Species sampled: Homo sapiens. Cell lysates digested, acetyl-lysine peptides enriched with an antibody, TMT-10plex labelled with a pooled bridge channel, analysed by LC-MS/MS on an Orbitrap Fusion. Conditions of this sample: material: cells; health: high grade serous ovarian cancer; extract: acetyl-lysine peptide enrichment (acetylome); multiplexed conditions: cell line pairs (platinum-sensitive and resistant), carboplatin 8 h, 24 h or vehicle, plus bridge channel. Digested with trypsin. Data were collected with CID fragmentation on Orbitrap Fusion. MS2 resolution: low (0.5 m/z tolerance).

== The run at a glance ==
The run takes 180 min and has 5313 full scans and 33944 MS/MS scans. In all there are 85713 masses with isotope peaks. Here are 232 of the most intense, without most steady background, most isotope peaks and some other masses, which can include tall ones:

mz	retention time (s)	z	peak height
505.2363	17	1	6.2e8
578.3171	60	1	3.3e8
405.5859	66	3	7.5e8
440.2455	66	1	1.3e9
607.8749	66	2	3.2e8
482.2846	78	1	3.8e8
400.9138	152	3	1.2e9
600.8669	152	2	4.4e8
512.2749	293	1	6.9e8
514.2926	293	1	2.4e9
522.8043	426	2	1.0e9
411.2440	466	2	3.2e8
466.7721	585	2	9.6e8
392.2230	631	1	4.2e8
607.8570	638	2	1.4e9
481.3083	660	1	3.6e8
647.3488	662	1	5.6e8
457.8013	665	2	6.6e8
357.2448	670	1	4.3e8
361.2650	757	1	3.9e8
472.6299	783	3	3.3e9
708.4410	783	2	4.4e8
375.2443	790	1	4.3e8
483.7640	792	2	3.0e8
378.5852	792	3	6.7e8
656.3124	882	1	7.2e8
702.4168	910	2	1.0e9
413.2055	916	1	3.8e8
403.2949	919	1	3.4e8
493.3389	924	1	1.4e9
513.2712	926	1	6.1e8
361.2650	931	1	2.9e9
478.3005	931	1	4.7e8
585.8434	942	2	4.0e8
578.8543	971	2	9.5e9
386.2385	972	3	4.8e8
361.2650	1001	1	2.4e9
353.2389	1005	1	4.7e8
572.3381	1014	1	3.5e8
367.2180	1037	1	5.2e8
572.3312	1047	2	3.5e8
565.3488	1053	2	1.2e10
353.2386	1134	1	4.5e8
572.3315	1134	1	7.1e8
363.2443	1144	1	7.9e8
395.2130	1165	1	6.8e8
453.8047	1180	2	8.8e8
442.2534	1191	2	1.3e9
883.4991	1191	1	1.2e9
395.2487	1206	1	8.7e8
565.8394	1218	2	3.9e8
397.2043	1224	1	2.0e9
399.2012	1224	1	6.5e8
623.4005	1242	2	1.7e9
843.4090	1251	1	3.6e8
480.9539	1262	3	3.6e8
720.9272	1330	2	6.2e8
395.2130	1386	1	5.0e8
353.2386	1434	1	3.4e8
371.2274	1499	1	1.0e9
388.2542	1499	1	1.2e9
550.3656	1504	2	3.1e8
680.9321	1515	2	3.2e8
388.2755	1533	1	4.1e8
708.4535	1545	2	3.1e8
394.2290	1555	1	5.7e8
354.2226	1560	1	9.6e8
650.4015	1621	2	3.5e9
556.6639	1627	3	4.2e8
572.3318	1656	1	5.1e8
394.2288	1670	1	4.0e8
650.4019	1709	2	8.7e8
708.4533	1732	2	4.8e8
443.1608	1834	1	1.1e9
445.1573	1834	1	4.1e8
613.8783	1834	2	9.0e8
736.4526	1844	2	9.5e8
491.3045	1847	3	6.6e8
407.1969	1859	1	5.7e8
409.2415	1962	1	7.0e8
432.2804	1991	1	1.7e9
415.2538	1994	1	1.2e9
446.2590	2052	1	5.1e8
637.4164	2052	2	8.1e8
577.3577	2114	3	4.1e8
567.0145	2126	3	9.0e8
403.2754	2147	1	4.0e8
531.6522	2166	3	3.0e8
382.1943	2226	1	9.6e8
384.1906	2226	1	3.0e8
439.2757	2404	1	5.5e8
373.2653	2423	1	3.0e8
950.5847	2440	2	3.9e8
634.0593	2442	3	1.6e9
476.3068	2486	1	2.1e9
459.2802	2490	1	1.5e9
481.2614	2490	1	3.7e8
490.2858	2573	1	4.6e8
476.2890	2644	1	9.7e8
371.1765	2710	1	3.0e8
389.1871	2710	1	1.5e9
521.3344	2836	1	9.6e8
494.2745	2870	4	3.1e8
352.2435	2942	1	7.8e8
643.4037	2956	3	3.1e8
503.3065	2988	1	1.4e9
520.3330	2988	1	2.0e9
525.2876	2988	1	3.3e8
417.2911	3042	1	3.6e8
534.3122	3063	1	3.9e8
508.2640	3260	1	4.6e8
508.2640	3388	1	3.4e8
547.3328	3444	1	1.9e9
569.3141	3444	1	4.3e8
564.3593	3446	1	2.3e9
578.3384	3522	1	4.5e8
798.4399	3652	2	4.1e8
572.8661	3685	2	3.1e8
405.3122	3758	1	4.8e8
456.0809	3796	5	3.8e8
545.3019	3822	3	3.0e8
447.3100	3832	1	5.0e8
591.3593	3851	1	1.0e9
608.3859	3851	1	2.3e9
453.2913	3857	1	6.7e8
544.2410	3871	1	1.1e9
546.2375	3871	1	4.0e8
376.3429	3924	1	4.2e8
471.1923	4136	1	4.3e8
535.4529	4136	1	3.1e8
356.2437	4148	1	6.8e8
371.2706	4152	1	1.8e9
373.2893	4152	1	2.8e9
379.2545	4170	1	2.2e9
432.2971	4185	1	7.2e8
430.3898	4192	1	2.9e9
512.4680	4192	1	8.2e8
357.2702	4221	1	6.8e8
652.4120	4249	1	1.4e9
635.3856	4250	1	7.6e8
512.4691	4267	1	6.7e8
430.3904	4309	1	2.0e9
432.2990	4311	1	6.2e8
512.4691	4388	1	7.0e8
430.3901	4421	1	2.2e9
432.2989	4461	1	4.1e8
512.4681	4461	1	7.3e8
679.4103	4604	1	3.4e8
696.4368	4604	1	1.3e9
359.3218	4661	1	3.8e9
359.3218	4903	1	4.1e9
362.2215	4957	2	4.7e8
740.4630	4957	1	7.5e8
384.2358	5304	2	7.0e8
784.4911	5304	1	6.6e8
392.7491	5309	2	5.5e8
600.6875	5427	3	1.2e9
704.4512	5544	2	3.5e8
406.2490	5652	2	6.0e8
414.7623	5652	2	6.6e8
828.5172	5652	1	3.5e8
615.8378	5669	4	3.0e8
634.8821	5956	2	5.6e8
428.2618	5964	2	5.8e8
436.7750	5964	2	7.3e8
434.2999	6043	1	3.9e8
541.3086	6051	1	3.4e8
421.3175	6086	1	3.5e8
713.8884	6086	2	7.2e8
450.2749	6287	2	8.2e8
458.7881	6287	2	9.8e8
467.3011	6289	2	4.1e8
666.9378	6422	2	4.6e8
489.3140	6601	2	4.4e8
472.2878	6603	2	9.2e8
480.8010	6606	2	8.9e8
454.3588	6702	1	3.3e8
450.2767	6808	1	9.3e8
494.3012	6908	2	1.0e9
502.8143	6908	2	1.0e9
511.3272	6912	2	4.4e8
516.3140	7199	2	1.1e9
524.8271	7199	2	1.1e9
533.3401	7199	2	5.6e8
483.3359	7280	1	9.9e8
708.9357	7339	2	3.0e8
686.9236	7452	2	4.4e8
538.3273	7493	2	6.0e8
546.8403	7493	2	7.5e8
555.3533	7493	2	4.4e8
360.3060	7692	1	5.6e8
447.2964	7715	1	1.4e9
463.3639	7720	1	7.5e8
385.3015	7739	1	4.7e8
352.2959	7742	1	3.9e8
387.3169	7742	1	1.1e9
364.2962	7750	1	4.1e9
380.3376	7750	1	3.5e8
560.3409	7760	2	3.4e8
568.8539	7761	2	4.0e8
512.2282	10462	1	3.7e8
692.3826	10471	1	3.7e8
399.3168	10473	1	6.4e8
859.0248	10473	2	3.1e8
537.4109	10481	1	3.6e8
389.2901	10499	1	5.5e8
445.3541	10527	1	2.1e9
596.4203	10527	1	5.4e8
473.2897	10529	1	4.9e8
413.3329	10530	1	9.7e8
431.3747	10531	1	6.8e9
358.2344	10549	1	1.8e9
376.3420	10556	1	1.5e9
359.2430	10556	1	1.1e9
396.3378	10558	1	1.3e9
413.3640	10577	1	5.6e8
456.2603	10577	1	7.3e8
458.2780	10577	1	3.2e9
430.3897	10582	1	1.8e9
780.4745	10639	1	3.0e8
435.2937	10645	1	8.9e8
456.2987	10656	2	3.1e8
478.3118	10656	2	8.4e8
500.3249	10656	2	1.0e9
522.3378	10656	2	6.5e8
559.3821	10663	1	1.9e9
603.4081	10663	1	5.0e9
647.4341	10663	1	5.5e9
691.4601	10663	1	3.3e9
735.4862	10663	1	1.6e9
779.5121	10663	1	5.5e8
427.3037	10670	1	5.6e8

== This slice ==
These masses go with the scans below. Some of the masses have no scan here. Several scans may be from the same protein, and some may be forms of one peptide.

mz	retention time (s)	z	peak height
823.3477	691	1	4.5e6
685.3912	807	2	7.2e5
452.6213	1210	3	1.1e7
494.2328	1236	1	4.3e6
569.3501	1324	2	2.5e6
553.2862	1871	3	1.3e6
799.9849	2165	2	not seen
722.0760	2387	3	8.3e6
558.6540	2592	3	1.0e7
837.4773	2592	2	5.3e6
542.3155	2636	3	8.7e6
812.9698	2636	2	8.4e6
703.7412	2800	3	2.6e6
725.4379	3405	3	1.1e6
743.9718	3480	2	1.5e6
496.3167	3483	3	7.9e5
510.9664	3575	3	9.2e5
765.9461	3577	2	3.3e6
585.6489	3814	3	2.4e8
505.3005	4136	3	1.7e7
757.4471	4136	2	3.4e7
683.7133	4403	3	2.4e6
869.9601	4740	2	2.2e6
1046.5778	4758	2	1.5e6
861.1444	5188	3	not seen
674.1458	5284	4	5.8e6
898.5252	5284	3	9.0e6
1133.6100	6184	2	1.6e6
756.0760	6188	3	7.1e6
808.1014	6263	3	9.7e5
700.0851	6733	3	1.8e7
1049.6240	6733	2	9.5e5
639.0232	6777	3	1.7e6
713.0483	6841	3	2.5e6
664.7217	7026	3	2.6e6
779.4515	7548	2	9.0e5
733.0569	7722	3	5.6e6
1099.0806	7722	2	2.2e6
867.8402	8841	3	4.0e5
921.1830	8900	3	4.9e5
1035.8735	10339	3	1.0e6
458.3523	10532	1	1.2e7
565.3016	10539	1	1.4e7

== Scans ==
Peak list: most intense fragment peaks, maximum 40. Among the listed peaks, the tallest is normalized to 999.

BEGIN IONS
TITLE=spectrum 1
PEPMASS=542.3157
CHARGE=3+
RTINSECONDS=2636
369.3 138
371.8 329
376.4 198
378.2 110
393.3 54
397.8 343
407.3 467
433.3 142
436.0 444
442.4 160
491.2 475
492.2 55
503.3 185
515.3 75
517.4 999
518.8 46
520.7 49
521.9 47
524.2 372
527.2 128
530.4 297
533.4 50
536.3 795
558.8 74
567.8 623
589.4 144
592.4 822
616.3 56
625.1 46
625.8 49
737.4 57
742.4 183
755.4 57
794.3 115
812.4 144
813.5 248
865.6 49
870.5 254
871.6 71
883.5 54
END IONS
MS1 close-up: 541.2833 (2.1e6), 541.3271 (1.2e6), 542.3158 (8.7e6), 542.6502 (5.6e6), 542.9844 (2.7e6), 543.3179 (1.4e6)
Peak assignments: {"y1": 376.4, "y2": 491.2, "y3": 592.4, "y4": 755.4, "y4++": 378.2, "y5": 812.4, "y6": 883.5, "y6++": 442.4, "y7++": 527.2, "b3": 515.3, "b5": 742.4, "b5++": 371.8, "b6": 813.5, "b7": 870.5, "b7++": 436.0, "b8++": 517.4, "b9++": 567.8, "y4-H2O": 737.4, "y6-H2O++": 433.3, "b9-H2O++": 558.8, "b10-H2O++": 616.3, "precursor-H2O+++": 536.3, "y2 iso1": 492.2, "b7 iso1": 871.6}
Assignment: [+229.1629]-TAIGK[+42.0106]AGYTDK[+229.1629]
Assignment confidence: confident, 99%
Source protein: Alpha-enolase (ENO1, P06733)

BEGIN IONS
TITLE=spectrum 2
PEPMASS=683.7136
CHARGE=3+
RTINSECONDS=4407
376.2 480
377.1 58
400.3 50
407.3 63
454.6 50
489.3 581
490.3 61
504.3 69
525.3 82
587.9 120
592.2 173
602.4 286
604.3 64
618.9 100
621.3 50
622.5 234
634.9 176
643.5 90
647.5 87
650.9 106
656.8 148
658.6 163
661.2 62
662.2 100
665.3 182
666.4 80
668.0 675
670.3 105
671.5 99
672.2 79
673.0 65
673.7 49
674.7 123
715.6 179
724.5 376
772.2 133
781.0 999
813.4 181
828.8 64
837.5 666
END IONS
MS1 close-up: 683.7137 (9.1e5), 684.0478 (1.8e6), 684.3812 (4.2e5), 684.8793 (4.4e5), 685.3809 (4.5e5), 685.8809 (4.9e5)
Peak assignments: {"y1": 376.2, "y2": 489.3, "y3": 602.4, "y4": 715.6, "y8++": 618.9, "b2": 400.3, "b5": 813.4, "b5++": 407.3, "b8++": 587.9, "b9++": 668.0, "b10++": 724.5, "b11++": 781.0, "b12++": 837.5, "y1 iso1": 377.1, "y2 iso1": 490.3}
Assignment: [+229.1629]-AVNEK[+42.0106]SC[+57.0215]NC[+57.0215]LLLK[+229.1629]
Assignment confidence: confident, 99%
Source protein: Alpha-enolase (ENO1, P06733)

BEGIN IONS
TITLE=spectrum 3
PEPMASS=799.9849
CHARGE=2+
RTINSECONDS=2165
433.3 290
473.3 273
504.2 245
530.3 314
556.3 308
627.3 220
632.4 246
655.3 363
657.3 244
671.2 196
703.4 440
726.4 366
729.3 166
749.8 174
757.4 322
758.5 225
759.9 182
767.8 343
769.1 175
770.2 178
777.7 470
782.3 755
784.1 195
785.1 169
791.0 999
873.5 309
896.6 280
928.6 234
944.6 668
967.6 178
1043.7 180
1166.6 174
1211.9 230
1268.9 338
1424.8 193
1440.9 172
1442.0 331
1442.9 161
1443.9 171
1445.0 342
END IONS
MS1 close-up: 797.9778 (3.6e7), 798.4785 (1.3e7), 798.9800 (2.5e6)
Peak assignments: {"y2": 433.3, "y3": 504.2, "y4": 632.4, "y5": 703.4, "y6": 873.5, "y7": 944.6, "y8": 1043.7, "y10": 1211.9, "y11": 1268.9, "b4": 556.3, "b5": 655.3, "b6": 726.4, "b7": 896.6, "b8": 967.6, "b10": 1166.6, "a5": 627.3, "precursor-H2O++": 791.0}
Assignment: [+229.1629]-TGPAVAK[+42.0106]AQAGK[+229.1629]
Assignment confidence: confident, 99%
Source protein: Treacle protein (TCOF1, Q13428)

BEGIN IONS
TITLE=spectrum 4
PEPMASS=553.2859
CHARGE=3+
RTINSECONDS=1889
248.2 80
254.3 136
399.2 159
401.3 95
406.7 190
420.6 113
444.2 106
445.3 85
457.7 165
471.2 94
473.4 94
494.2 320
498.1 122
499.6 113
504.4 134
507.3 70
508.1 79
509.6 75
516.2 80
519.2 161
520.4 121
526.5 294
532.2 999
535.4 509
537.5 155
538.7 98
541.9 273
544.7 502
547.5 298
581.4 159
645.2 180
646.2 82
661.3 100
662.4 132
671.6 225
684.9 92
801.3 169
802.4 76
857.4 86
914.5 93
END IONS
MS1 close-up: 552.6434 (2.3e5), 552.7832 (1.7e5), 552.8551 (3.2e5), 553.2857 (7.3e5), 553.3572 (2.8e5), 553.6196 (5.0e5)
Peak assignments: {"y3": 399.2, "y4": 498.1, "y5": 645.2, "y7": 801.3, "y8++": 494.2, "b6": 857.4, "b7": 914.5, "b7++": 457.7, "b8++": 507.3, "y7++ or a2": 401.3, "precursor-H2O+++": 547.5, "y5 iso1": 646.2, "y7 iso1": 802.4}
Assignment: [+229.1629]-AQANGWGVM[+15.9949]VSHR
Assignment confidence: confident, 99%
Source protein: Alpha-enolase (ENO1, P06733)

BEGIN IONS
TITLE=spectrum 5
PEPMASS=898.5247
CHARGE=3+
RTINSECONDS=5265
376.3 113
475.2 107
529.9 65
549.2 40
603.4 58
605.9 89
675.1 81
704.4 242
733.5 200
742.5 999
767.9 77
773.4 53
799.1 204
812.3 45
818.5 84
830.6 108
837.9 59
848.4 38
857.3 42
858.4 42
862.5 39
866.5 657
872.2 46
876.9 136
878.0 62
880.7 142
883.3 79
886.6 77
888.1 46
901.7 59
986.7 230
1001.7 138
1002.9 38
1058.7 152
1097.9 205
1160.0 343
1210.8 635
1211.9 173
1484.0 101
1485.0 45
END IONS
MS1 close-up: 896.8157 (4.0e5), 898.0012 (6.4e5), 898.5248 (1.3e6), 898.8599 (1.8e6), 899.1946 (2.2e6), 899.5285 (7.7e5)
Peak assignments: {"y1": 376.3, "y2": 475.2, "y3": 603.4, "y4": 704.4, "y7": 1001.7, "y8": 1058.7, "y8++": 529.9, "y12": 1484.0, "y12++": 742.5, "y13++": 799.1, "y18+++": 675.1, "b7": 830.6, "b8": 901.7, "b10": 1097.9, "b11": 1210.8, "b11++": 605.9, "b14++": 767.9, "b15++": 818.5, "y12-H2O++": 733.5, "y15-H2O++": 888.1, "b19-H2O++": 986.7, "b22++ or y9": 1160.0, "y7 iso1": 1002.9, "b11 iso1": 1211.9, "y12 iso1": 1485.0}
Assignment: [+229.1629]-GSLGQGTAPVLPGK[+42.0106]TGPTVTQVK[+229.1629]
Assignment confidence: confident, 99%
Source protein: Treacle protein (TCOF1, Q13428)

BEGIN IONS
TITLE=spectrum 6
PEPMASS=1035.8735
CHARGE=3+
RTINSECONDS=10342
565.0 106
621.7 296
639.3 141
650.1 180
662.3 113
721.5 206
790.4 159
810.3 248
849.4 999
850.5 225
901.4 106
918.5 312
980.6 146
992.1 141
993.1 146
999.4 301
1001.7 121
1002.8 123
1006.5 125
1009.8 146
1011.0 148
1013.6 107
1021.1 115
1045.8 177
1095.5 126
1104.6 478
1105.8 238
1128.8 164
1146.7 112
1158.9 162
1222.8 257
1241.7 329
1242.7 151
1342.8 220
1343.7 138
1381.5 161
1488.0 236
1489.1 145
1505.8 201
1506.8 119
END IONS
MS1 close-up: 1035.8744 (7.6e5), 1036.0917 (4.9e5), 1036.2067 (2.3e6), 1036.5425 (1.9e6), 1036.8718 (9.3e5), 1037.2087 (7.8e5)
Peak assignments: {"y6": 662.3, "y7": 790.4, "y8": 918.5, "y9": 1104.6, "y10": 1241.7, "y11": 1342.8, "y12": 1505.8, "y13++": 810.3, "y16++": 980.6, "b4": 721.5, "b5": 849.4, "b7": 1045.8, "b8": 1146.7, "b11": 1488.0, "b15++": 1001.7, "b17++": 1158.9, "b18++": 1222.8, "b21++": 1381.5, "b5 iso1": 850.5, "y11 iso1": 1343.7, "b11 iso1": 1489.1, "y12 iso1": 1506.8}
Assignment: [+229.1629]-C[+57.0215]FLAQPVTLLDIYTHWQQTSELGR
Assignment confidence: confident, 99%
Source protein: Treacle protein (TCOF1, Q13428)

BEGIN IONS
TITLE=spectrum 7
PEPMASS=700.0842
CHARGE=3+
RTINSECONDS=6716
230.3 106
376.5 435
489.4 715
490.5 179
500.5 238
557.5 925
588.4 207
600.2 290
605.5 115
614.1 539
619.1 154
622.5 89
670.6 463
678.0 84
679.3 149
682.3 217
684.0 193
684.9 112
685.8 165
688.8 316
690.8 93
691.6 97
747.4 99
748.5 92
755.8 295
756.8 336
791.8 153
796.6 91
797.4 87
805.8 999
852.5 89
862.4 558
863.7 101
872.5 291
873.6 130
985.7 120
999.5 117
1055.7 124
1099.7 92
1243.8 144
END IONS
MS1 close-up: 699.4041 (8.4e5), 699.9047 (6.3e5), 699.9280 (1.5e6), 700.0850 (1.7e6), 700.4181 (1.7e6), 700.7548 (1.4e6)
Peak assignments: {"y1": 376.5, "y2": 489.4, "y3": 588.4, "y5": 872.5, "y6": 985.7, "y7": 1099.7, "y8++": 619.1, "b4": 600.2, "b7": 999.5, "b8++": 557.5, "b9++": 614.1, "b11++": 755.8, "b12++": 805.8, "b12-H2O++": 796.6, "b7++ or y10+++": 500.5, "b6 or b13++": 862.4, "y2 iso1": 490.5, "y5 iso1": 873.6}
Assignment: [+229.1629]-IGAEVYHNLK[+42.0106]NVIK[+229.1629]
Assignment confidence: confident, 99%
Source protein: Alpha-enolase (ENO1, P06733)

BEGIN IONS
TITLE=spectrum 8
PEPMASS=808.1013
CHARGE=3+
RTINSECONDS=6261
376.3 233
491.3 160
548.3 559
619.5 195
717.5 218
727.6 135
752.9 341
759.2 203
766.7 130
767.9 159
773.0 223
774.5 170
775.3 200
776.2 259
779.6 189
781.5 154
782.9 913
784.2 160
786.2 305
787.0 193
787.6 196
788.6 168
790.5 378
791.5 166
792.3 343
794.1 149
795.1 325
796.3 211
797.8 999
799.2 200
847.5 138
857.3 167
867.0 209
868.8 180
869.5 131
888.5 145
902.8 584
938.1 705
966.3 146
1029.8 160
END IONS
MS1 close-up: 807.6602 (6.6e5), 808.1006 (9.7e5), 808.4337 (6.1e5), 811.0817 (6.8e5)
Peak assignments: {"y1": 376.3, "y2": 491.3, "y3": 548.3, "y4": 619.5, "y14++": 868.8, "b10++": 717.5, "b11++": 752.9, "b13++": 867.0, "b14++": 902.8, "b15++": 938.1}
Assignment: [+229.1629]-QIESK[+42.0106]TAFQEALDAAGDK[+229.1629]
Assignment confidence: confident, 99%
Source protein: Thioredoxin (TXN, P10599)

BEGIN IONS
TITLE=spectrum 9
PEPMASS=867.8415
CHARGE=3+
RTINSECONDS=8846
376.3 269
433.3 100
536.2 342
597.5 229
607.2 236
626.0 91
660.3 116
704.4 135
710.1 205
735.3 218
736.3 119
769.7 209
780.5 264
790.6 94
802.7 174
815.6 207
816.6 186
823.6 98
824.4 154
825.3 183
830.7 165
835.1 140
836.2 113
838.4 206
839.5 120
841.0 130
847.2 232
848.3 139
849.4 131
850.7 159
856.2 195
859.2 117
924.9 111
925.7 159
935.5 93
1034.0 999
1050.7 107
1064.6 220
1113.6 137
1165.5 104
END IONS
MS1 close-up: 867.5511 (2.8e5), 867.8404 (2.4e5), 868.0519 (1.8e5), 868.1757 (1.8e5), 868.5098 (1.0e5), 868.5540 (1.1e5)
Peak assignments: {"y1": 376.3, "y2": 536.2, "y3": 607.2, "y4": 735.3, "y6": 935.5, "y7": 1064.6, "y8": 1165.5, "b5": 838.4, "b8++": 597.5, "b9++": 626.0, "b12++": 769.7, "b17++": 1034.0, "b18++": 1113.6, "b11-H2O++ or y17-H2O+++": 710.1, "y13++ or b13-H2O++": 825.3, "y4 iso1": 736.3, "b5 iso1": 839.5}
Assignment: [+229.1629]-LLLK[+42.0106]VNQIGSVTESLQAC[+57.0215]K[+229.1629]
Assignment confidence: leaning, 80%
Runners-up: [+229.1629]-LLLK[+42.0106]VNQIGSVTESIQAC[+57.0215]K[+229.1629] [doubtful, 15%]
Source protein: Alpha-enolase (ENO1, P06733) (or a close relative)

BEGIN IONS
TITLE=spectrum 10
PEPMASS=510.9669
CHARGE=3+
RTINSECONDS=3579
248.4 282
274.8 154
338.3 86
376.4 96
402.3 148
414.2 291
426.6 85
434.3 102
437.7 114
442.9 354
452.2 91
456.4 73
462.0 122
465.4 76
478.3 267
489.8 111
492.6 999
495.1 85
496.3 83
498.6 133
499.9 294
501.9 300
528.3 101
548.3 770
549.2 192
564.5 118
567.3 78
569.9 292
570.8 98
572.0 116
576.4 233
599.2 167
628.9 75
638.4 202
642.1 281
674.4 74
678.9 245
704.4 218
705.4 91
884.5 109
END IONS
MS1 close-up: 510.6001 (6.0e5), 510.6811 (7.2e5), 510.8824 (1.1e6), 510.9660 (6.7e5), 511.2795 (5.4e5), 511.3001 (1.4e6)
Peak assignments: {"y2": 338.3, "y4": 548.3, "y4++": 274.8, "y6": 704.4, "y7++": 437.7, "y8++": 501.9, "b4": 528.3, "b6++": 414.2, "b7": 884.5, "b7++": 442.9, "b8++": 492.6, "b11++": 678.9, "y4 iso1": 549.2, "y6 iso1": 705.4}
Assignment: [+229.1629]-AGAVEK[+42.0106]GVPLYR
Assignment confidence: confident, 99%
Source protein: Alpha-enolase (ENO1, P06733)

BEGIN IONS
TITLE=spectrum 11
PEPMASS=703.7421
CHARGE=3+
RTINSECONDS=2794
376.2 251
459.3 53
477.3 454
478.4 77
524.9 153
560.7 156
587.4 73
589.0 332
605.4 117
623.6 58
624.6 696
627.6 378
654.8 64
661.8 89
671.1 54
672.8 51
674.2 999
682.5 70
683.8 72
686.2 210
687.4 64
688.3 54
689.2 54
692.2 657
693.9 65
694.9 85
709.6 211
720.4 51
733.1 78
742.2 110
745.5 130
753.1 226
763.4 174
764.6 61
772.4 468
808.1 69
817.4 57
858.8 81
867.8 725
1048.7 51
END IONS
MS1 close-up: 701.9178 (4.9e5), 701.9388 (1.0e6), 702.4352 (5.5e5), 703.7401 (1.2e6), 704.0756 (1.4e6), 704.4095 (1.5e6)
Peak assignments: {"y1": 376.2, "y2": 477.3, "y3": 605.4, "y4": 692.2, "y5": 763.4, "y12++": 693.9, "y13++": 742.2, "b9": 1048.7, "b9++": 524.9, "b10++": 560.7, "b11++": 589.0, "b12++": 624.6, "b13++": 674.2, "b14++": 709.6, "b15++": 753.1, "b17++": 867.8, "y3-H2O": 587.4, "y5-H2O": 745.5, "y13-H2O++": 733.1, "b16-H2O++": 808.1, "b17-H2O++ or b17-NH3++": 858.8, "y2 iso1": 478.4, "y5 iso1": 764.6}
Assignment: [+229.1629]-GATPAPPGK[+42.0106]AGAVASQTK[+229.1629]
Assignment confidence: confident, 99%
Source protein: Treacle protein (TCOF1, Q13428)

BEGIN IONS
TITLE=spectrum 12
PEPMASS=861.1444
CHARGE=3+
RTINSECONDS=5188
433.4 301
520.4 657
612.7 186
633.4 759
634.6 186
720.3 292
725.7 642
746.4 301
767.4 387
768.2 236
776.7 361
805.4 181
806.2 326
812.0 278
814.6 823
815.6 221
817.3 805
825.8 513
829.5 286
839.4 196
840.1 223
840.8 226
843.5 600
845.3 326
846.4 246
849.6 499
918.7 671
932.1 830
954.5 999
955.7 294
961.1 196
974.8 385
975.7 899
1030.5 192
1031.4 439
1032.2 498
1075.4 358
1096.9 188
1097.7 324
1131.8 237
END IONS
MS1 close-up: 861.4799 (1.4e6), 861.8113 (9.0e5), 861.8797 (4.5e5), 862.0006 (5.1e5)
Peak assignments: {"y2": 433.4, "y3": 520.4, "y4": 633.4, "y5": 746.4, "y8": 1030.5, "y9": 1131.8, "y14++": 814.6, "y19++": 1097.7, "b5": 720.3, "b7": 954.5, "b12++": 725.7, "b13++": 776.7, "b14++": 825.8, "b16++": 918.7, "b18++": 1031.4, "b19++": 1075.4, "b10++ or b16+++": 612.7, "b6 or b14-H2O++": 817.3, "y4 iso1": 634.6, "b7 iso1": 955.7}
Assignment: [+229.1629]-TGNSMPHPATGK[+42.0106]TVANLLSGK[+229.1629]
Assignment confidence: confident, 99%
Source protein: Treacle protein (TCOF1, Q13428)

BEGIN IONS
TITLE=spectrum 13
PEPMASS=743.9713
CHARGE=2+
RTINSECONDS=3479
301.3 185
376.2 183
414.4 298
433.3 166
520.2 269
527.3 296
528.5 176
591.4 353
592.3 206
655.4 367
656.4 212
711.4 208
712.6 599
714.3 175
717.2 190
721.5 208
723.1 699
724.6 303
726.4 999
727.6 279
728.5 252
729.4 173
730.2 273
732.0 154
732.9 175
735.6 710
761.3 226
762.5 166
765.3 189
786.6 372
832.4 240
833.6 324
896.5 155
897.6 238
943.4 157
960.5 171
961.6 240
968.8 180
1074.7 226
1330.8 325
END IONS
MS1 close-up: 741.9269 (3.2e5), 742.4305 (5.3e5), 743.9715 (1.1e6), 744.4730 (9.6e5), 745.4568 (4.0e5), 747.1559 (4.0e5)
Peak assignments: {"y1": 376.2, "y2": 433.3, "y3": 520.2, "y4": 591.4, "y5": 761.3, "y6": 832.4, "y7": 960.5, "b1": 301.3, "b2": 414.4, "b3": 527.3, "b4": 655.4, "b5": 726.4, "b6": 896.5, "y7-NH3": 943.4, "b5 iso1": 727.6}
Assignment: [+229.1629]-ALLQAK[+42.0106]ASGK[+229.1629]
Assignment confidence: confident, 99%
Source protein: Treacle protein (TCOF1, Q13428)

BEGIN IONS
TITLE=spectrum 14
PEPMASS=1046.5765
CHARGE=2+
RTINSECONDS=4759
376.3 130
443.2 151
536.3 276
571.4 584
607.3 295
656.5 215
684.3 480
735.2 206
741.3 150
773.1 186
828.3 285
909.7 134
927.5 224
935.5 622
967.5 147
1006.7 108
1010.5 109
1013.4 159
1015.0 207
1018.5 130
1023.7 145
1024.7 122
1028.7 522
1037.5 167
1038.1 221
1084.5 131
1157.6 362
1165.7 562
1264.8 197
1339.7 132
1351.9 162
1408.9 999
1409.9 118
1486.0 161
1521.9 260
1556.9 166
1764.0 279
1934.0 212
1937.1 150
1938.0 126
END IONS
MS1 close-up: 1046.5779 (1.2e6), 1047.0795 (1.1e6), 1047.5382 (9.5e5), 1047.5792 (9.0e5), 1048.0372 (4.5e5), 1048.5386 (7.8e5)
Peak assignments: {"y1": 376.3, "y2": 536.3, "y3": 607.3, "y4": 735.2, "y6": 935.5, "y8": 1165.7, "y9": 1264.8, "y10": 1351.9, "y11": 1408.9, "y12": 1521.9, "y14": 1764.0, "b2": 443.2, "b3": 571.4, "b4": 684.3, "b5": 741.3, "b6": 828.3, "b7": 927.5, "b8": 1028.7, "b9": 1157.6, "b12": 1486.0, "b13": 1556.9, "b7-H2O": 909.7, "b8-H2O": 1010.5, "b11-H2O": 1339.7, "a4": 656.5, "precursor-H2O++": 1037.5, "y11 iso1": 1409.9}
Assignment: [+229.1629]-VNQIGSVTESLQAC[+57.0215]K[+229.1629]
Assignment confidence: fairly confident, 85%
Runners-up: [+229.1629]-VNQIGSVTESIQAC[+57.0215]K[+229.1629] [doubtful, 10%]
Source protein: Alpha-enolase (ENO1, P06733) (or a close relative)

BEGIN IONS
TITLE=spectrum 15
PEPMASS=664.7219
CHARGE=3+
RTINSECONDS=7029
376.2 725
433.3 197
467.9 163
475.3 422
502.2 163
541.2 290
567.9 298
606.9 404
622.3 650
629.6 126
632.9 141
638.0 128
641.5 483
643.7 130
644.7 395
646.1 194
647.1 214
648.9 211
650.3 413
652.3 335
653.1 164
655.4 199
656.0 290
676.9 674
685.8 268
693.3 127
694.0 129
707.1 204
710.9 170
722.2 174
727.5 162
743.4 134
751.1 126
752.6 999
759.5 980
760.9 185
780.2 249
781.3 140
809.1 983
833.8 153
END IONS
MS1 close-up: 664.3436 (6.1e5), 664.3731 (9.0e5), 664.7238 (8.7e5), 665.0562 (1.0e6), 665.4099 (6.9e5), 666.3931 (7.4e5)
Peak assignments: {"y1": 376.2, "y2": 475.3, "y3": 622.3, "y4": 693.3, "b6++": 467.9, "b7++": 541.2, "b8++": 606.9, "b9++": 650.3, "b10++": 685.8, "b11++": 759.5, "b12++": 809.1, "b9-H2O++": 641.5}
Assignment: [+229.1629]-HNLK[+42.0106]LGFMSAFVK[+229.1629]
Assignment confidence: confident, 99%
Source protein: Dihydrolipoyllysine-residue succinyltransferase component of 2-oxoglutarate dehydrogenase complex, mitochondrial (DLST, P36957)

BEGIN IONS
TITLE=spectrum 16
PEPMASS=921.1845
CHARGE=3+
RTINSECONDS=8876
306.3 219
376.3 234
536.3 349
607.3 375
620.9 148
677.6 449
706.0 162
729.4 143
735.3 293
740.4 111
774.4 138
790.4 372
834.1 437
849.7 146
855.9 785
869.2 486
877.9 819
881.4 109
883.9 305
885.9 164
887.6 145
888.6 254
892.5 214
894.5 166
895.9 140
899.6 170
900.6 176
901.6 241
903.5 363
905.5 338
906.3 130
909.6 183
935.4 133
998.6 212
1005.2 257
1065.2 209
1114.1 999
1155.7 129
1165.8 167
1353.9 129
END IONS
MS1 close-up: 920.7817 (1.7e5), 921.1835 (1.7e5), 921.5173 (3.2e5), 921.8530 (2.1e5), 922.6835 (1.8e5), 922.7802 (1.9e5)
Compared with scan 14, this peptide measures about 669.39 Da heavier. The peaks in common include that scan's y1, y2, y3, y4, y6 and y8. Moved by the same mass: scan 14's b4 to 1353.9 (b9 here).
Peak assignments: {"y1": 376.3, "y2": 536.3, "y3": 607.3, "y4": 735.3, "y6": 935.4, "y8": 1165.8, "b4": 729.4, "b5": 899.6, "b6": 998.6, "b8++": 620.9, "b9": 1353.9, "b9++": 677.6, "b10++": 706.0, "b13++": 849.7, "b18++": 1114.1, "b5-H2O": 881.4, "b11-H2O++": 740.4, "b16-H2O++": 1005.2}
Assignment: [+229.1629]-C[+57.0215]LLLK[+42.0106]VNQIGSVTESLQAC[+57.0215]K[+229.1629]
Assignment confidence: leaning, 80%
Runners-up: [+229.1629]-C[+57.0215]LLLK[+42.0106]VNQIGSVTESIQAC[+57.0215]K[+229.1629] [doubtful, 15%]
Source protein: Alpha-enolase (ENO1, P06733) (or a close relative)

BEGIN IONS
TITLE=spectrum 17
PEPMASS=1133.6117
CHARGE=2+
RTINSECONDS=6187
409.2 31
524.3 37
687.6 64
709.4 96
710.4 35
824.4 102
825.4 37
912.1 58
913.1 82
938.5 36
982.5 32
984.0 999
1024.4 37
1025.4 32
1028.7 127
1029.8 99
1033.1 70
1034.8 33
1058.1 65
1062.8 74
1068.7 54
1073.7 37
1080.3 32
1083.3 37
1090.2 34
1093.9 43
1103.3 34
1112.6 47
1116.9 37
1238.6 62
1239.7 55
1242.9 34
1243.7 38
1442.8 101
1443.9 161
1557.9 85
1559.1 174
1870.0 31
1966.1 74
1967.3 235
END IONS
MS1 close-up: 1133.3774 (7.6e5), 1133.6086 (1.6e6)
Peak assignments: {"y5": 687.6, "y8": 1028.7, "y10": 1242.9, "y12": 1442.8, "y13": 1557.9, "y17": 1966.1, "b5": 709.4, "b6": 824.4, "b8": 1024.4, "b10": 1238.6, "b5 iso1": 710.4, "b6 iso1": 825.4, "y8 iso1": 1029.8, "b10 iso1": 1239.7}
Assignment: [+229.1629]-APPVDDAEVDELVLQTK[+42.0106]R
Assignment confidence: fairly confident, 90%
Source protein: Tyrosine-protein kinase BAZ1B (BAZ1B, Q9UIG0)

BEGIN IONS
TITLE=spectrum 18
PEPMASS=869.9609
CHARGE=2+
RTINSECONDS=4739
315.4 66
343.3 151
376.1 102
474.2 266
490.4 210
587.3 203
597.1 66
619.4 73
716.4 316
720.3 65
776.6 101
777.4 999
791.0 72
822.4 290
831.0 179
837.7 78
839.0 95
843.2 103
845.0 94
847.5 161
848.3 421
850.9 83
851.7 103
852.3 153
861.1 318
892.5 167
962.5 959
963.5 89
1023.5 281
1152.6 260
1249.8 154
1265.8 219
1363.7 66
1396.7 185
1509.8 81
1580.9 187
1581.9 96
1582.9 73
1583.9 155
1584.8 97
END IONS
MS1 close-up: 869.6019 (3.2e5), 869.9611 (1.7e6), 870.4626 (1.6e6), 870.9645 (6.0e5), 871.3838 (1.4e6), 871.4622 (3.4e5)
Peak assignments: {"y1": 376.1, "y2": 490.4, "y3": 619.4, "y4": 720.3, "y5": 777.4, "y6": 892.5, "y7": 1023.5, "y8": 1152.6, "y9": 1265.8, "y10": 1396.7, "b1": 343.3, "b2": 474.2, "b3": 587.3, "b4": 716.4, "b5": 847.5, "b6": 962.5, "b9": 1249.8, "b10": 1363.7, "a1": 315.4, "precursor-H2O++": 861.1, "b6 iso1": 963.5}
Assignment: [+229.1629]-LMIEMDGTENK[+229.1629]
Assignment confidence: confident, 99%
Source protein: Alpha-enolase (ENO1, P06733)

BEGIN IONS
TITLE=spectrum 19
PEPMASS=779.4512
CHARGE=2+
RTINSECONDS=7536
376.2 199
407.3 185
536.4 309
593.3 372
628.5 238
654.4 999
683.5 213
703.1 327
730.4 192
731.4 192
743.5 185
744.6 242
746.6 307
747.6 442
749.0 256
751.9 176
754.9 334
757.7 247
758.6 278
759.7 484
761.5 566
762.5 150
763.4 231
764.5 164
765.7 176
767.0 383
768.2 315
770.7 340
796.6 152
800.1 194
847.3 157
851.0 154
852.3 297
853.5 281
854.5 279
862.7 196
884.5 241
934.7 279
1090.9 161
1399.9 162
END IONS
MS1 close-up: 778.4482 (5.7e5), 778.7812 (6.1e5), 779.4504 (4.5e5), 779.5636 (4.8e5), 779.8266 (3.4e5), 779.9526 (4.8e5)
Peak assignments: {"y3": 376.2, "b5": 683.5, "b6": 796.6, "precursor-H2O++": 770.7}
Assignment: [+229.1629]-GPVSLLSLWSNR
Assignment confidence: fairly confident, 90%
Source protein: Integrator complex subunit 13 (INTS13, Q9NVM9)

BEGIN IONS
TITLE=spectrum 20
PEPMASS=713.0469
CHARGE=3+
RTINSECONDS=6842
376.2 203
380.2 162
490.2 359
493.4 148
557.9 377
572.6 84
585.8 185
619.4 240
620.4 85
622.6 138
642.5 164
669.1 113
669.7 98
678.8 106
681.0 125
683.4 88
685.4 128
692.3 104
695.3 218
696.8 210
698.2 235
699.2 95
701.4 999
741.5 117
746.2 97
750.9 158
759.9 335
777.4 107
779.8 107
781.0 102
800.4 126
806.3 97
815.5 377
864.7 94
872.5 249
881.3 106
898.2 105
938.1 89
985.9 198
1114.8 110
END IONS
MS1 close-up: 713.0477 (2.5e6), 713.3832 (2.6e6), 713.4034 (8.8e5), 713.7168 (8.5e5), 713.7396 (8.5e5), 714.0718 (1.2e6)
Compared with scan 18, the neutral mass is about 398.21 Da heavier. The peaks in common include scan 18's y1, y2, y3 and y5. Shifted by that mass: scan 18's b1 to 741.5 (b4 here), b2 to 872.5 (b5 here), b4 to 1114.8 (b7 here).
Peak assignments: {"y1": 376.2, "y2": 490.2, "y3": 619.4, "y5": 777.4, "y13++": 898.2, "b4": 741.5, "b5": 872.5, "b6++": 493.4, "b7": 1114.8, "b7++": 557.9, "b9++": 681.0, "b11++": 759.9, "b11-H2O++": 750.9, "b12-H2O++": 815.5, "y3 iso1": 620.4}
Assignment: [+229.1629]-IDK[+42.0106]LMIEMDGTENK[+229.1629]
Assignment confidence: confident, 99%
Source protein: Alpha-enolase (ENO1, P06733)

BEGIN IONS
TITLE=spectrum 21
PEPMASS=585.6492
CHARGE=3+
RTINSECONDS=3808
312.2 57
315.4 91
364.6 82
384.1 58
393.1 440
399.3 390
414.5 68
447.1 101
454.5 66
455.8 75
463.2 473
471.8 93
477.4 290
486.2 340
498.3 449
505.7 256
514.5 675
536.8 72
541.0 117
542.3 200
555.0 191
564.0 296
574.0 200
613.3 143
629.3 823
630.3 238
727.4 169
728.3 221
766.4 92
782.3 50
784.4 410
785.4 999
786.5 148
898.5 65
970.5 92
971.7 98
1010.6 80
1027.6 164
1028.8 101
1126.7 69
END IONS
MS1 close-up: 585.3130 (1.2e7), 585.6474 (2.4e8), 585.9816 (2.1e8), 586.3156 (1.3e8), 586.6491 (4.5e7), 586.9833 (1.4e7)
Peak assignments: {"y2": 312.2, "y3": 399.3, "y4": 498.3, "y5": 629.3, "y6": 728.3, "y7": 785.4, "y7++": 393.1, "y8": 971.7, "y13+++": 471.8, "b2": 414.5, "b3": 542.3, "b4": 613.3, "b5": 727.4, "b6": 784.4, "b7": 970.5, "b8": 1027.6, "b9": 1126.7, "b9++": 564.0, "y7-H2O++": 384.1, "b6-H2O": 766.4, "b9-H2O++": 555.0, "y5++ or a1": 315.4, "y6++ or b5++": 364.6, "y8++ or b7++": 486.2, "b8++ or a3": 514.5, "b8-NH3 or y9-H2O": 1010.6, "y5 iso1": 630.3, "y7 iso1": 786.5}
Assignment: [+229.1629]-LAQANGWGVMVSHR
Assignment confidence: confident, 99%
Source protein: Alpha-enolase (ENO1, P06733)

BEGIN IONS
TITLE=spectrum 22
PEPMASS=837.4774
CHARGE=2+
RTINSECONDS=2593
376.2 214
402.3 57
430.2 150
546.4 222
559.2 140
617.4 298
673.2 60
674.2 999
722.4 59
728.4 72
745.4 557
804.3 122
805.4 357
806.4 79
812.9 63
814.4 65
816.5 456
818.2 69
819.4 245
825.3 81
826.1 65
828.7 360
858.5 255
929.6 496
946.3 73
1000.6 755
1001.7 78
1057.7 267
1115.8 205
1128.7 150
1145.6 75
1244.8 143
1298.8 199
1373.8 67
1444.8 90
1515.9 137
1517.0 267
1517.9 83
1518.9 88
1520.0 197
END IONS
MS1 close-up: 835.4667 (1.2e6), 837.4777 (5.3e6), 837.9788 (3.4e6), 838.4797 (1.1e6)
Peak assignments: {"y1": 376.2, "y2": 546.4, "y3": 617.4, "y5": 858.5, "y6": 929.6, "y7": 1000.6, "y8": 1115.8, "y9": 1244.8, "y10": 1373.8, "b2": 430.2, "b3": 559.2, "b4": 674.2, "b6": 816.5, "b8": 1057.7, "b9": 1128.7, "b10": 1298.8, "a2": 402.3, "b5 or y4": 745.4, "precursor-H2O++": 828.7, "y7 iso1": 1001.7}
Assignment: [+229.1629]-AEEDAALQAK[+42.0106]K[+229.1629]
Assignment confidence: confident, 99%
Source protein: Treacle protein (TCOF1, Q13428)

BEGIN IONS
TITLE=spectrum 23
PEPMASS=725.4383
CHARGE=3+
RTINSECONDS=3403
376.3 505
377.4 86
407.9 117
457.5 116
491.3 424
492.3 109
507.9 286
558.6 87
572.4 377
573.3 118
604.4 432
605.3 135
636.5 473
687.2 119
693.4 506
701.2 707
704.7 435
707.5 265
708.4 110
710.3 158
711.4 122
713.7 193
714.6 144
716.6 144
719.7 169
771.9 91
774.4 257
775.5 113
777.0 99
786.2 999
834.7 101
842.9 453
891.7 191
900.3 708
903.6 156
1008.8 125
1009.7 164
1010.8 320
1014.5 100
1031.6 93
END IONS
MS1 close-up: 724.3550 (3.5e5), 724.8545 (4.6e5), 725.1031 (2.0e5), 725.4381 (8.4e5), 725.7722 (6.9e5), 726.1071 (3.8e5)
Peak assignments: {"y1": 376.3, "y2": 491.3, "y3": 604.4, "y4": 774.4, "y5": 903.6, "y6": 1031.6, "b3++": 407.9, "b4++": 457.5, "b6++": 572.4, "b7++": 636.5, "b8++": 701.2, "b9++": 786.2, "b10++": 842.9, "b11++": 900.3, "b9-H2O++": 777.0, "b5++ or y6-NH3++": 507.9, "precursor-H2O+++": 719.7, "y1 iso1": 377.4, "y2 iso1": 492.3, "y3 iso1": 605.3, "y4 iso1": 775.5}
Assignment: [+229.1629]-K[+229.1629]LNVTEQEK[+42.0106]IDK[+229.1629]
Assignment confidence: confident, 99%
Source protein: Alpha-enolase (ENO1, P06733)

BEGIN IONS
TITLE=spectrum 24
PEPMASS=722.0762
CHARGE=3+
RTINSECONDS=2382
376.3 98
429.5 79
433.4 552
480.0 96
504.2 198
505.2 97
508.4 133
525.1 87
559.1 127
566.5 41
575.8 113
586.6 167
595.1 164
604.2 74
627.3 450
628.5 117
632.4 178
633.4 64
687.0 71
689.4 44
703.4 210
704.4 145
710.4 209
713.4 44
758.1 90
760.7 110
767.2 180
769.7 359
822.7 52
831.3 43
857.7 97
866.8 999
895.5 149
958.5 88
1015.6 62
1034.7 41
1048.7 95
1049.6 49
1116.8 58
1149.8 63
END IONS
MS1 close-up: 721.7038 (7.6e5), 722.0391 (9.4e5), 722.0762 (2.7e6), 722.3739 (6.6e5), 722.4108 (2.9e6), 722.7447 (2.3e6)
Peak assignments: {"y1": 376.3, "y2": 433.4, "y3": 504.2, "y4": 632.4, "y5": 703.4, "y8": 958.5, "y8++": 480.0, "y9": 1015.6, "y9++": 508.4, "y10": 1116.8, "y10++": 559.1, "y14++": 769.7, "b5": 627.3, "b9": 1048.7, "b9++": 525.1, "b10": 1149.8, "b10++": 575.8, "b11++": 604.2, "b15++": 767.2, "b16++": 831.3, "b17++": 866.8, "b10-H2O++": 566.5, "b11-H2O++": 595.1, "b13-H2O++": 687.0, "b15-H2O++": 758.1, "b17-H2O++": 857.7, "b5 iso1": 628.5, "y4 iso1": 633.4, "b9 iso1": 1049.6}
Assignment: [+229.1629]-GAAPTPPGK[+42.0106]TGPSAAQAGK[+229.1629]
Assignment confidence: confident, 99%
Source protein: Treacle protein (TCOF1, Q13428)

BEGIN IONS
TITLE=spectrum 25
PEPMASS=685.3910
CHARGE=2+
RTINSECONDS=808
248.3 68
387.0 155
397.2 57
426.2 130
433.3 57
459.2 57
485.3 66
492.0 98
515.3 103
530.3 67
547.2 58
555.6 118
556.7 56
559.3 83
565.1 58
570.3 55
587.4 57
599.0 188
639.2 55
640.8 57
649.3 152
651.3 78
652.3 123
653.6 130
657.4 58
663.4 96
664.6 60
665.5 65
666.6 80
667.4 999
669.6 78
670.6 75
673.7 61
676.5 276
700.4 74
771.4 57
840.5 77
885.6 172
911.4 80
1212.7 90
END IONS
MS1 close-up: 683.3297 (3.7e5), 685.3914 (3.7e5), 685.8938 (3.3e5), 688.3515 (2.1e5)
Peak assignments: {"y5": 485.3, "y8": 840.5, "y9": 911.4, "b2": 459.2, "b3": 530.3, "b4": 700.4, "b5": 771.4, "b6": 885.6, "b7++": 492.0, "y7-H2O": 652.3, "precursor-H2O++": 676.5}
Assignment: [+229.1629]-TQAK[+42.0106]ANPAAAR
Assignment confidence: confident, 99%
Source protein: Treacle protein (TCOF1, Q13428)

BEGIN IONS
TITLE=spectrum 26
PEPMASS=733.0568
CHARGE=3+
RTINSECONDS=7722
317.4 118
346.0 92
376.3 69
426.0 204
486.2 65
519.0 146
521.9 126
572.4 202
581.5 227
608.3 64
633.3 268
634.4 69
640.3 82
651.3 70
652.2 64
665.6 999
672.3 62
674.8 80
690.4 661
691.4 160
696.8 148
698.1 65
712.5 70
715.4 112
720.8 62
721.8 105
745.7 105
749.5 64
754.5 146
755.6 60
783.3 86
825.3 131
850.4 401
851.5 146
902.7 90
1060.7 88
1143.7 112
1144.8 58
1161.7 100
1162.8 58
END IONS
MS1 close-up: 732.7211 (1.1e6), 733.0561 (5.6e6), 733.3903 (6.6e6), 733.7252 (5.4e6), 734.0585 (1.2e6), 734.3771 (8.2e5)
Peak assignments: {"y1": 376.3, "y3": 633.3, "y3++": 317.4, "y4": 690.4, "y4++": 346.0, "y5": 850.4, "y5++": 426.0, "y6++": 519.0, "y10++": 721.8, "b4": 640.3, "b8": 1060.7, "b9": 1161.7, "b9++": 581.5, "b10++": 674.8, "b11++": 754.5, "b12++": 783.3, "y4-H2O": 672.3, "b7-H2O++": 486.2, "b8-H2O++": 521.9, "b9-H2O": 1143.7, "b9-H2O++": 572.4, "b10-H2O++": 665.6, "b6 or b14-H2O++": 902.7, "y3 iso1": 634.4, "y4 iso1": 691.4, "y5 iso1": 851.5, "b9-H2O iso1": 1144.8, "b9 iso1": 1162.8}
Assignment: [+229.1629]-LVVVDFSATWC[+57.0215]GPC[+57.0215]K[+229.1629]
Assignment confidence: confident, 99%
Source protein: Thioredoxin (TXN, P10599)

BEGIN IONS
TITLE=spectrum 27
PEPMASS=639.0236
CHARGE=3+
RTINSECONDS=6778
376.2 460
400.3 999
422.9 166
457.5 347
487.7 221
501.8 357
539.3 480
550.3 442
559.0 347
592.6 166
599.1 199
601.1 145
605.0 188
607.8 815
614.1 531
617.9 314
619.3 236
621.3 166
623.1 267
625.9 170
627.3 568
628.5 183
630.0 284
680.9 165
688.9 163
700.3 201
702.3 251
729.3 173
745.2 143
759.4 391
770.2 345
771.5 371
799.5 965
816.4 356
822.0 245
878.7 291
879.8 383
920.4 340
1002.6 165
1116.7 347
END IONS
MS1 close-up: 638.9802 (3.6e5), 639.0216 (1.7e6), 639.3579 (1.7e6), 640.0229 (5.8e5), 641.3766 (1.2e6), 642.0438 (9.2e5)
Peak assignments: {"y1": 376.2, "y2": 539.3, "y3": 702.3, "y4": 799.5, "y6++": 550.3, "b5": 759.4, "b6": 816.4, "b7": 1002.6, "b7++": 501.8, "b8": 1116.7, "b8++": 559.0, "b9++": 607.8, "b10++": 688.9, "b11++": 770.2}
Assignment: [+229.1629]-MVVSIGWNPYYK[+229.1629]
Assignment confidence: confident, 99%
Source protein: Riboflavin kinase (RFK, Q969G6)

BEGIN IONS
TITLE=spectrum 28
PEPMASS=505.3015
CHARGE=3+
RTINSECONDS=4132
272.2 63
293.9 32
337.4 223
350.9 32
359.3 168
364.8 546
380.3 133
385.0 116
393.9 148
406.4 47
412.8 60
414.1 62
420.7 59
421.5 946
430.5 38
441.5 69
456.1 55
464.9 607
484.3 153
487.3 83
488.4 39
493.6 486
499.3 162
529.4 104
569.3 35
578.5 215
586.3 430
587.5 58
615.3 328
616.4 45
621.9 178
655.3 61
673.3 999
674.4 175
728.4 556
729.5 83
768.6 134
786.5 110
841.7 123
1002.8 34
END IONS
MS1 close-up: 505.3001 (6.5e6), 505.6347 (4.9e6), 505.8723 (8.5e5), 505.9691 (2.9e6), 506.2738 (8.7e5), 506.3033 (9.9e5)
Peak assignments: {"y2": 272.2, "y3": 359.3, "y4": 529.4, "y5": 586.3, "y5++": 293.9, "y6": 673.3, "y6++": 337.4, "y7": 786.5, "y7++": 393.9, "b2": 430.5, "b4": 615.3, "b5": 728.4, "b5++": 364.8, "b6": 841.7, "b6++": 421.5, "b7++": 464.9, "b8++": 493.6, "b9++": 578.5, "b10++": 621.9, "y6-H2O": 655.3, "y7-H2O++": 385.0, "b8-H2O++ or b3-NH3": 484.3, "y5 iso1": 587.5, "b4 iso1": 616.4, "y6 iso1": 674.4, "b5 iso1": 729.5}
Assignment: [+229.1629]-TVANLLSGK[+42.0106]SPR
Assignment confidence: confident, 99%
Source protein: Treacle protein (TCOF1, Q13428)

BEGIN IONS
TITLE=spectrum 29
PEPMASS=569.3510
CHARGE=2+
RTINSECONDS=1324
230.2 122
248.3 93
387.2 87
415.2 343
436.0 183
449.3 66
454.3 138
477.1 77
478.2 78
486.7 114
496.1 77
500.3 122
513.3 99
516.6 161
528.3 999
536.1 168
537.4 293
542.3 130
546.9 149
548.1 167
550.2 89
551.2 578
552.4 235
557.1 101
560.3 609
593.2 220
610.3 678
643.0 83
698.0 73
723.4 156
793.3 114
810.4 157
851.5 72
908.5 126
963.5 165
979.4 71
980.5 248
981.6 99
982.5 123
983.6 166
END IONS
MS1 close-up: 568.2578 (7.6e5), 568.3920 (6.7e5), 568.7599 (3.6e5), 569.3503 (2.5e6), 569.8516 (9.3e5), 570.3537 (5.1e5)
Peak assignments: {"y4": 513.3, "y5": 610.3, "y6": 723.4, "y8": 851.5, "b3": 415.2, "b4": 528.3, "b7": 793.3, "b8": 963.5, "y4-NH3": 496.1, "a3": 387.2, "precursor-H2O++": 560.3}
Assignment: [+229.1629]-GGALPPAK[+42.0106]R
Assignment confidence: confident, 99%
Source protein: Treacle protein (TCOF1, Q13428)

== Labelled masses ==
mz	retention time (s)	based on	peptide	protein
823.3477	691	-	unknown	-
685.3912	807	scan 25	[+229.1629]-TQAK[+42.0106]ANPAAAR	TCOF1
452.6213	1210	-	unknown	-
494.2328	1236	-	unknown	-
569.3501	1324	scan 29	[+229.1629]-GGALPPAK[+42.0106]R	TCOF1
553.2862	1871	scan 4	[+229.1629]-AQANGWGVM[+15.9949]VSHR	ENO1
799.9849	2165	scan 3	[+229.1629]-TGPAVAK[+42.0106]AQAGK[+229.1629]	TCOF1
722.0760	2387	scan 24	[+229.1629]-GAAPTPPGK[+42.0106]TGPSAAQAGK[+229.1629]	TCOF1
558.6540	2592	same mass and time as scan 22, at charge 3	[+229.1629]-AEEDAALQAK[+42.0106]K[+229.1629]	TCOF1
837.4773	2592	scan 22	[+229.1629]-AEEDAALQAK[+42.0106]K[+229.1629]	TCOF1
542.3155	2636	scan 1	[+229.1629]-TAIGK[+42.0106]AGYTDK[+229.1629]	ENO1
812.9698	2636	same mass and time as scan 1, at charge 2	[+229.1629]-TAIGK[+42.0106]AGYTDK[+229.1629]	ENO1
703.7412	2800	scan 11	[+229.1629]-GATPAPPGK[+42.0106]AGAVASQTK[+229.1629]	TCOF1
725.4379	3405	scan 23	[+229.1629]-K[+229.1629]LNVTEQEK[+42.0106]IDK[+229.1629]	ENO1
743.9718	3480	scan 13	[+229.1629]-ALLQAK[+42.0106]ASGK[+229.1629]	TCOF1
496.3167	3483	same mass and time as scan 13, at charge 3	[+229.1629]-ALLQAK[+42.0106]ASGK[+229.1629]	TCOF1
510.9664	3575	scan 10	[+229.1629]-AGAVEK[+42.0106]GVPLYR	ENO1
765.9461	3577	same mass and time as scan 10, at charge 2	[+229.1629]-AGAVEK[+42.0106]GVPLYR	ENO1
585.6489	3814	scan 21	[+229.1629]-LAQANGWGVMVSHR	ENO1
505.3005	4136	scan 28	[+229.1629]-TVANLLSGK[+42.0106]SPR	TCOF1
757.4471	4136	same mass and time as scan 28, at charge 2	[+229.1629]-TVANLLSGK[+42.0106]SPR	TCOF1
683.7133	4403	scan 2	[+229.1629]-AVNEK[+42.0106]SC[+57.0215]NC[+57.0215]LLLK[+229.1629]	ENO1
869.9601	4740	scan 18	[+229.1629]-LMIEMDGTENK[+229.1629]	ENO1
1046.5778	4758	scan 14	[+229.1629]-VNQIGSVTESLQAC[+57.0215]K[+229.1629]	ENO1 (or a close relative)
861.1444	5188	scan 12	[+229.1629]-TGNSMPHPATGK[+42.0106]TVANLLSGK[+229.1629]	TCOF1
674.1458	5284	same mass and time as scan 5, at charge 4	[+229.1629]-GSLGQGTAPVLPGK[+42.0106]TGPTVTQVK[+229.1629]	TCOF1
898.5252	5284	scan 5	[+229.1629]-GSLGQGTAPVLPGK[+42.0106]TGPTVTQVK[+229.1629]	TCOF1
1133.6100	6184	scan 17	[+229.1629]-APPVDDAEVDELVLQTK[+42.0106]R	BAZ1B
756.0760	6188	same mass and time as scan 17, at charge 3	[+229.1629]-APPVDDAEVDELVLQTK[+42.0106]R	BAZ1B
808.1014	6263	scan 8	[+229.1629]-QIESK[+42.0106]TAFQEALDAAGDK[+229.1629]	TXN
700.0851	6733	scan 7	[+229.1629]-IGAEVYHNLK[+42.0106]NVIK[+229.1629]	ENO1
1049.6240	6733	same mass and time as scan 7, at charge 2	[+229.1629]-IGAEVYHNLK[+42.0106]NVIK[+229.1629]	ENO1
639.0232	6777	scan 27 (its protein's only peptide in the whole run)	[+229.1629]-MVVSIGWNPYYK[+229.1629]	RFK (rests on one peptide)
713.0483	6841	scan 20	[+229.1629]-IDK[+42.0106]LMIEMDGTENK[+229.1629]	ENO1
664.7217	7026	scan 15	[+229.1629]-HNLK[+42.0106]LGFMSAFVK[+229.1629]	DLST
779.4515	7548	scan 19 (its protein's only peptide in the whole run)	[+229.1629]-GPVSLLSLWSNR	INTS13 (rests on one peptide)
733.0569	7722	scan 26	[+229.1629]-LVVVDFSATWC[+57.0215]GPC[+57.0215]K[+229.1629]	TXN
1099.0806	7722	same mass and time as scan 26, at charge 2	[+229.1629]-LVVVDFSATWC[+57.0215]GPC[+57.0215]K[+229.1629]	TXN
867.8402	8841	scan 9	[+229.1629]-LLLK[+42.0106]VNQIGSVTESLQAC[+57.0215]K[+229.1629] (I or L uncertain)	ENO1 (or a close relative)
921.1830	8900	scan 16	[+229.1629]-C[+57.0215]LLLK[+42.0106]VNQIGSVTESLQAC[+57.0215]K[+229.1629] (I or L uncertain)	ENO1 (or a close relative)
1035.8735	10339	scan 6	[+229.1629]-C[+57.0215]FLAQPVTLLDIYTHWQQTSELGR	TCOF1
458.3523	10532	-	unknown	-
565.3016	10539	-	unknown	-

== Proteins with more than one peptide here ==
- Scans 1, 2, 4, 7, 9, 10, 14, 16, 18, 20, 21 and 23: 12 peptides of Alpha-enolase (ENO1, P06733). These scans cover residues 81-103, 121-132, 184-197, 229-239 and 331-372 of its 434 residues. 3 of the peptides could also come from a close relative.
- Scans 3, 5, 6, 11, 12, 13, 22, 24, 25, 28 and 29: 11 peptides of Treacle protein (TCOF1, Q13428). These scans cover residues 38-61, 65-75, 135-158, 254-262, 314-331, 358-367, 394-405, 733-755, 788-798 and 910-928 of its 1488 residues.
- Scans 8 and 26: 2 peptides of Thioredoxin (TXN, P10599). These scans cover residues 4-36 of its 105 residues.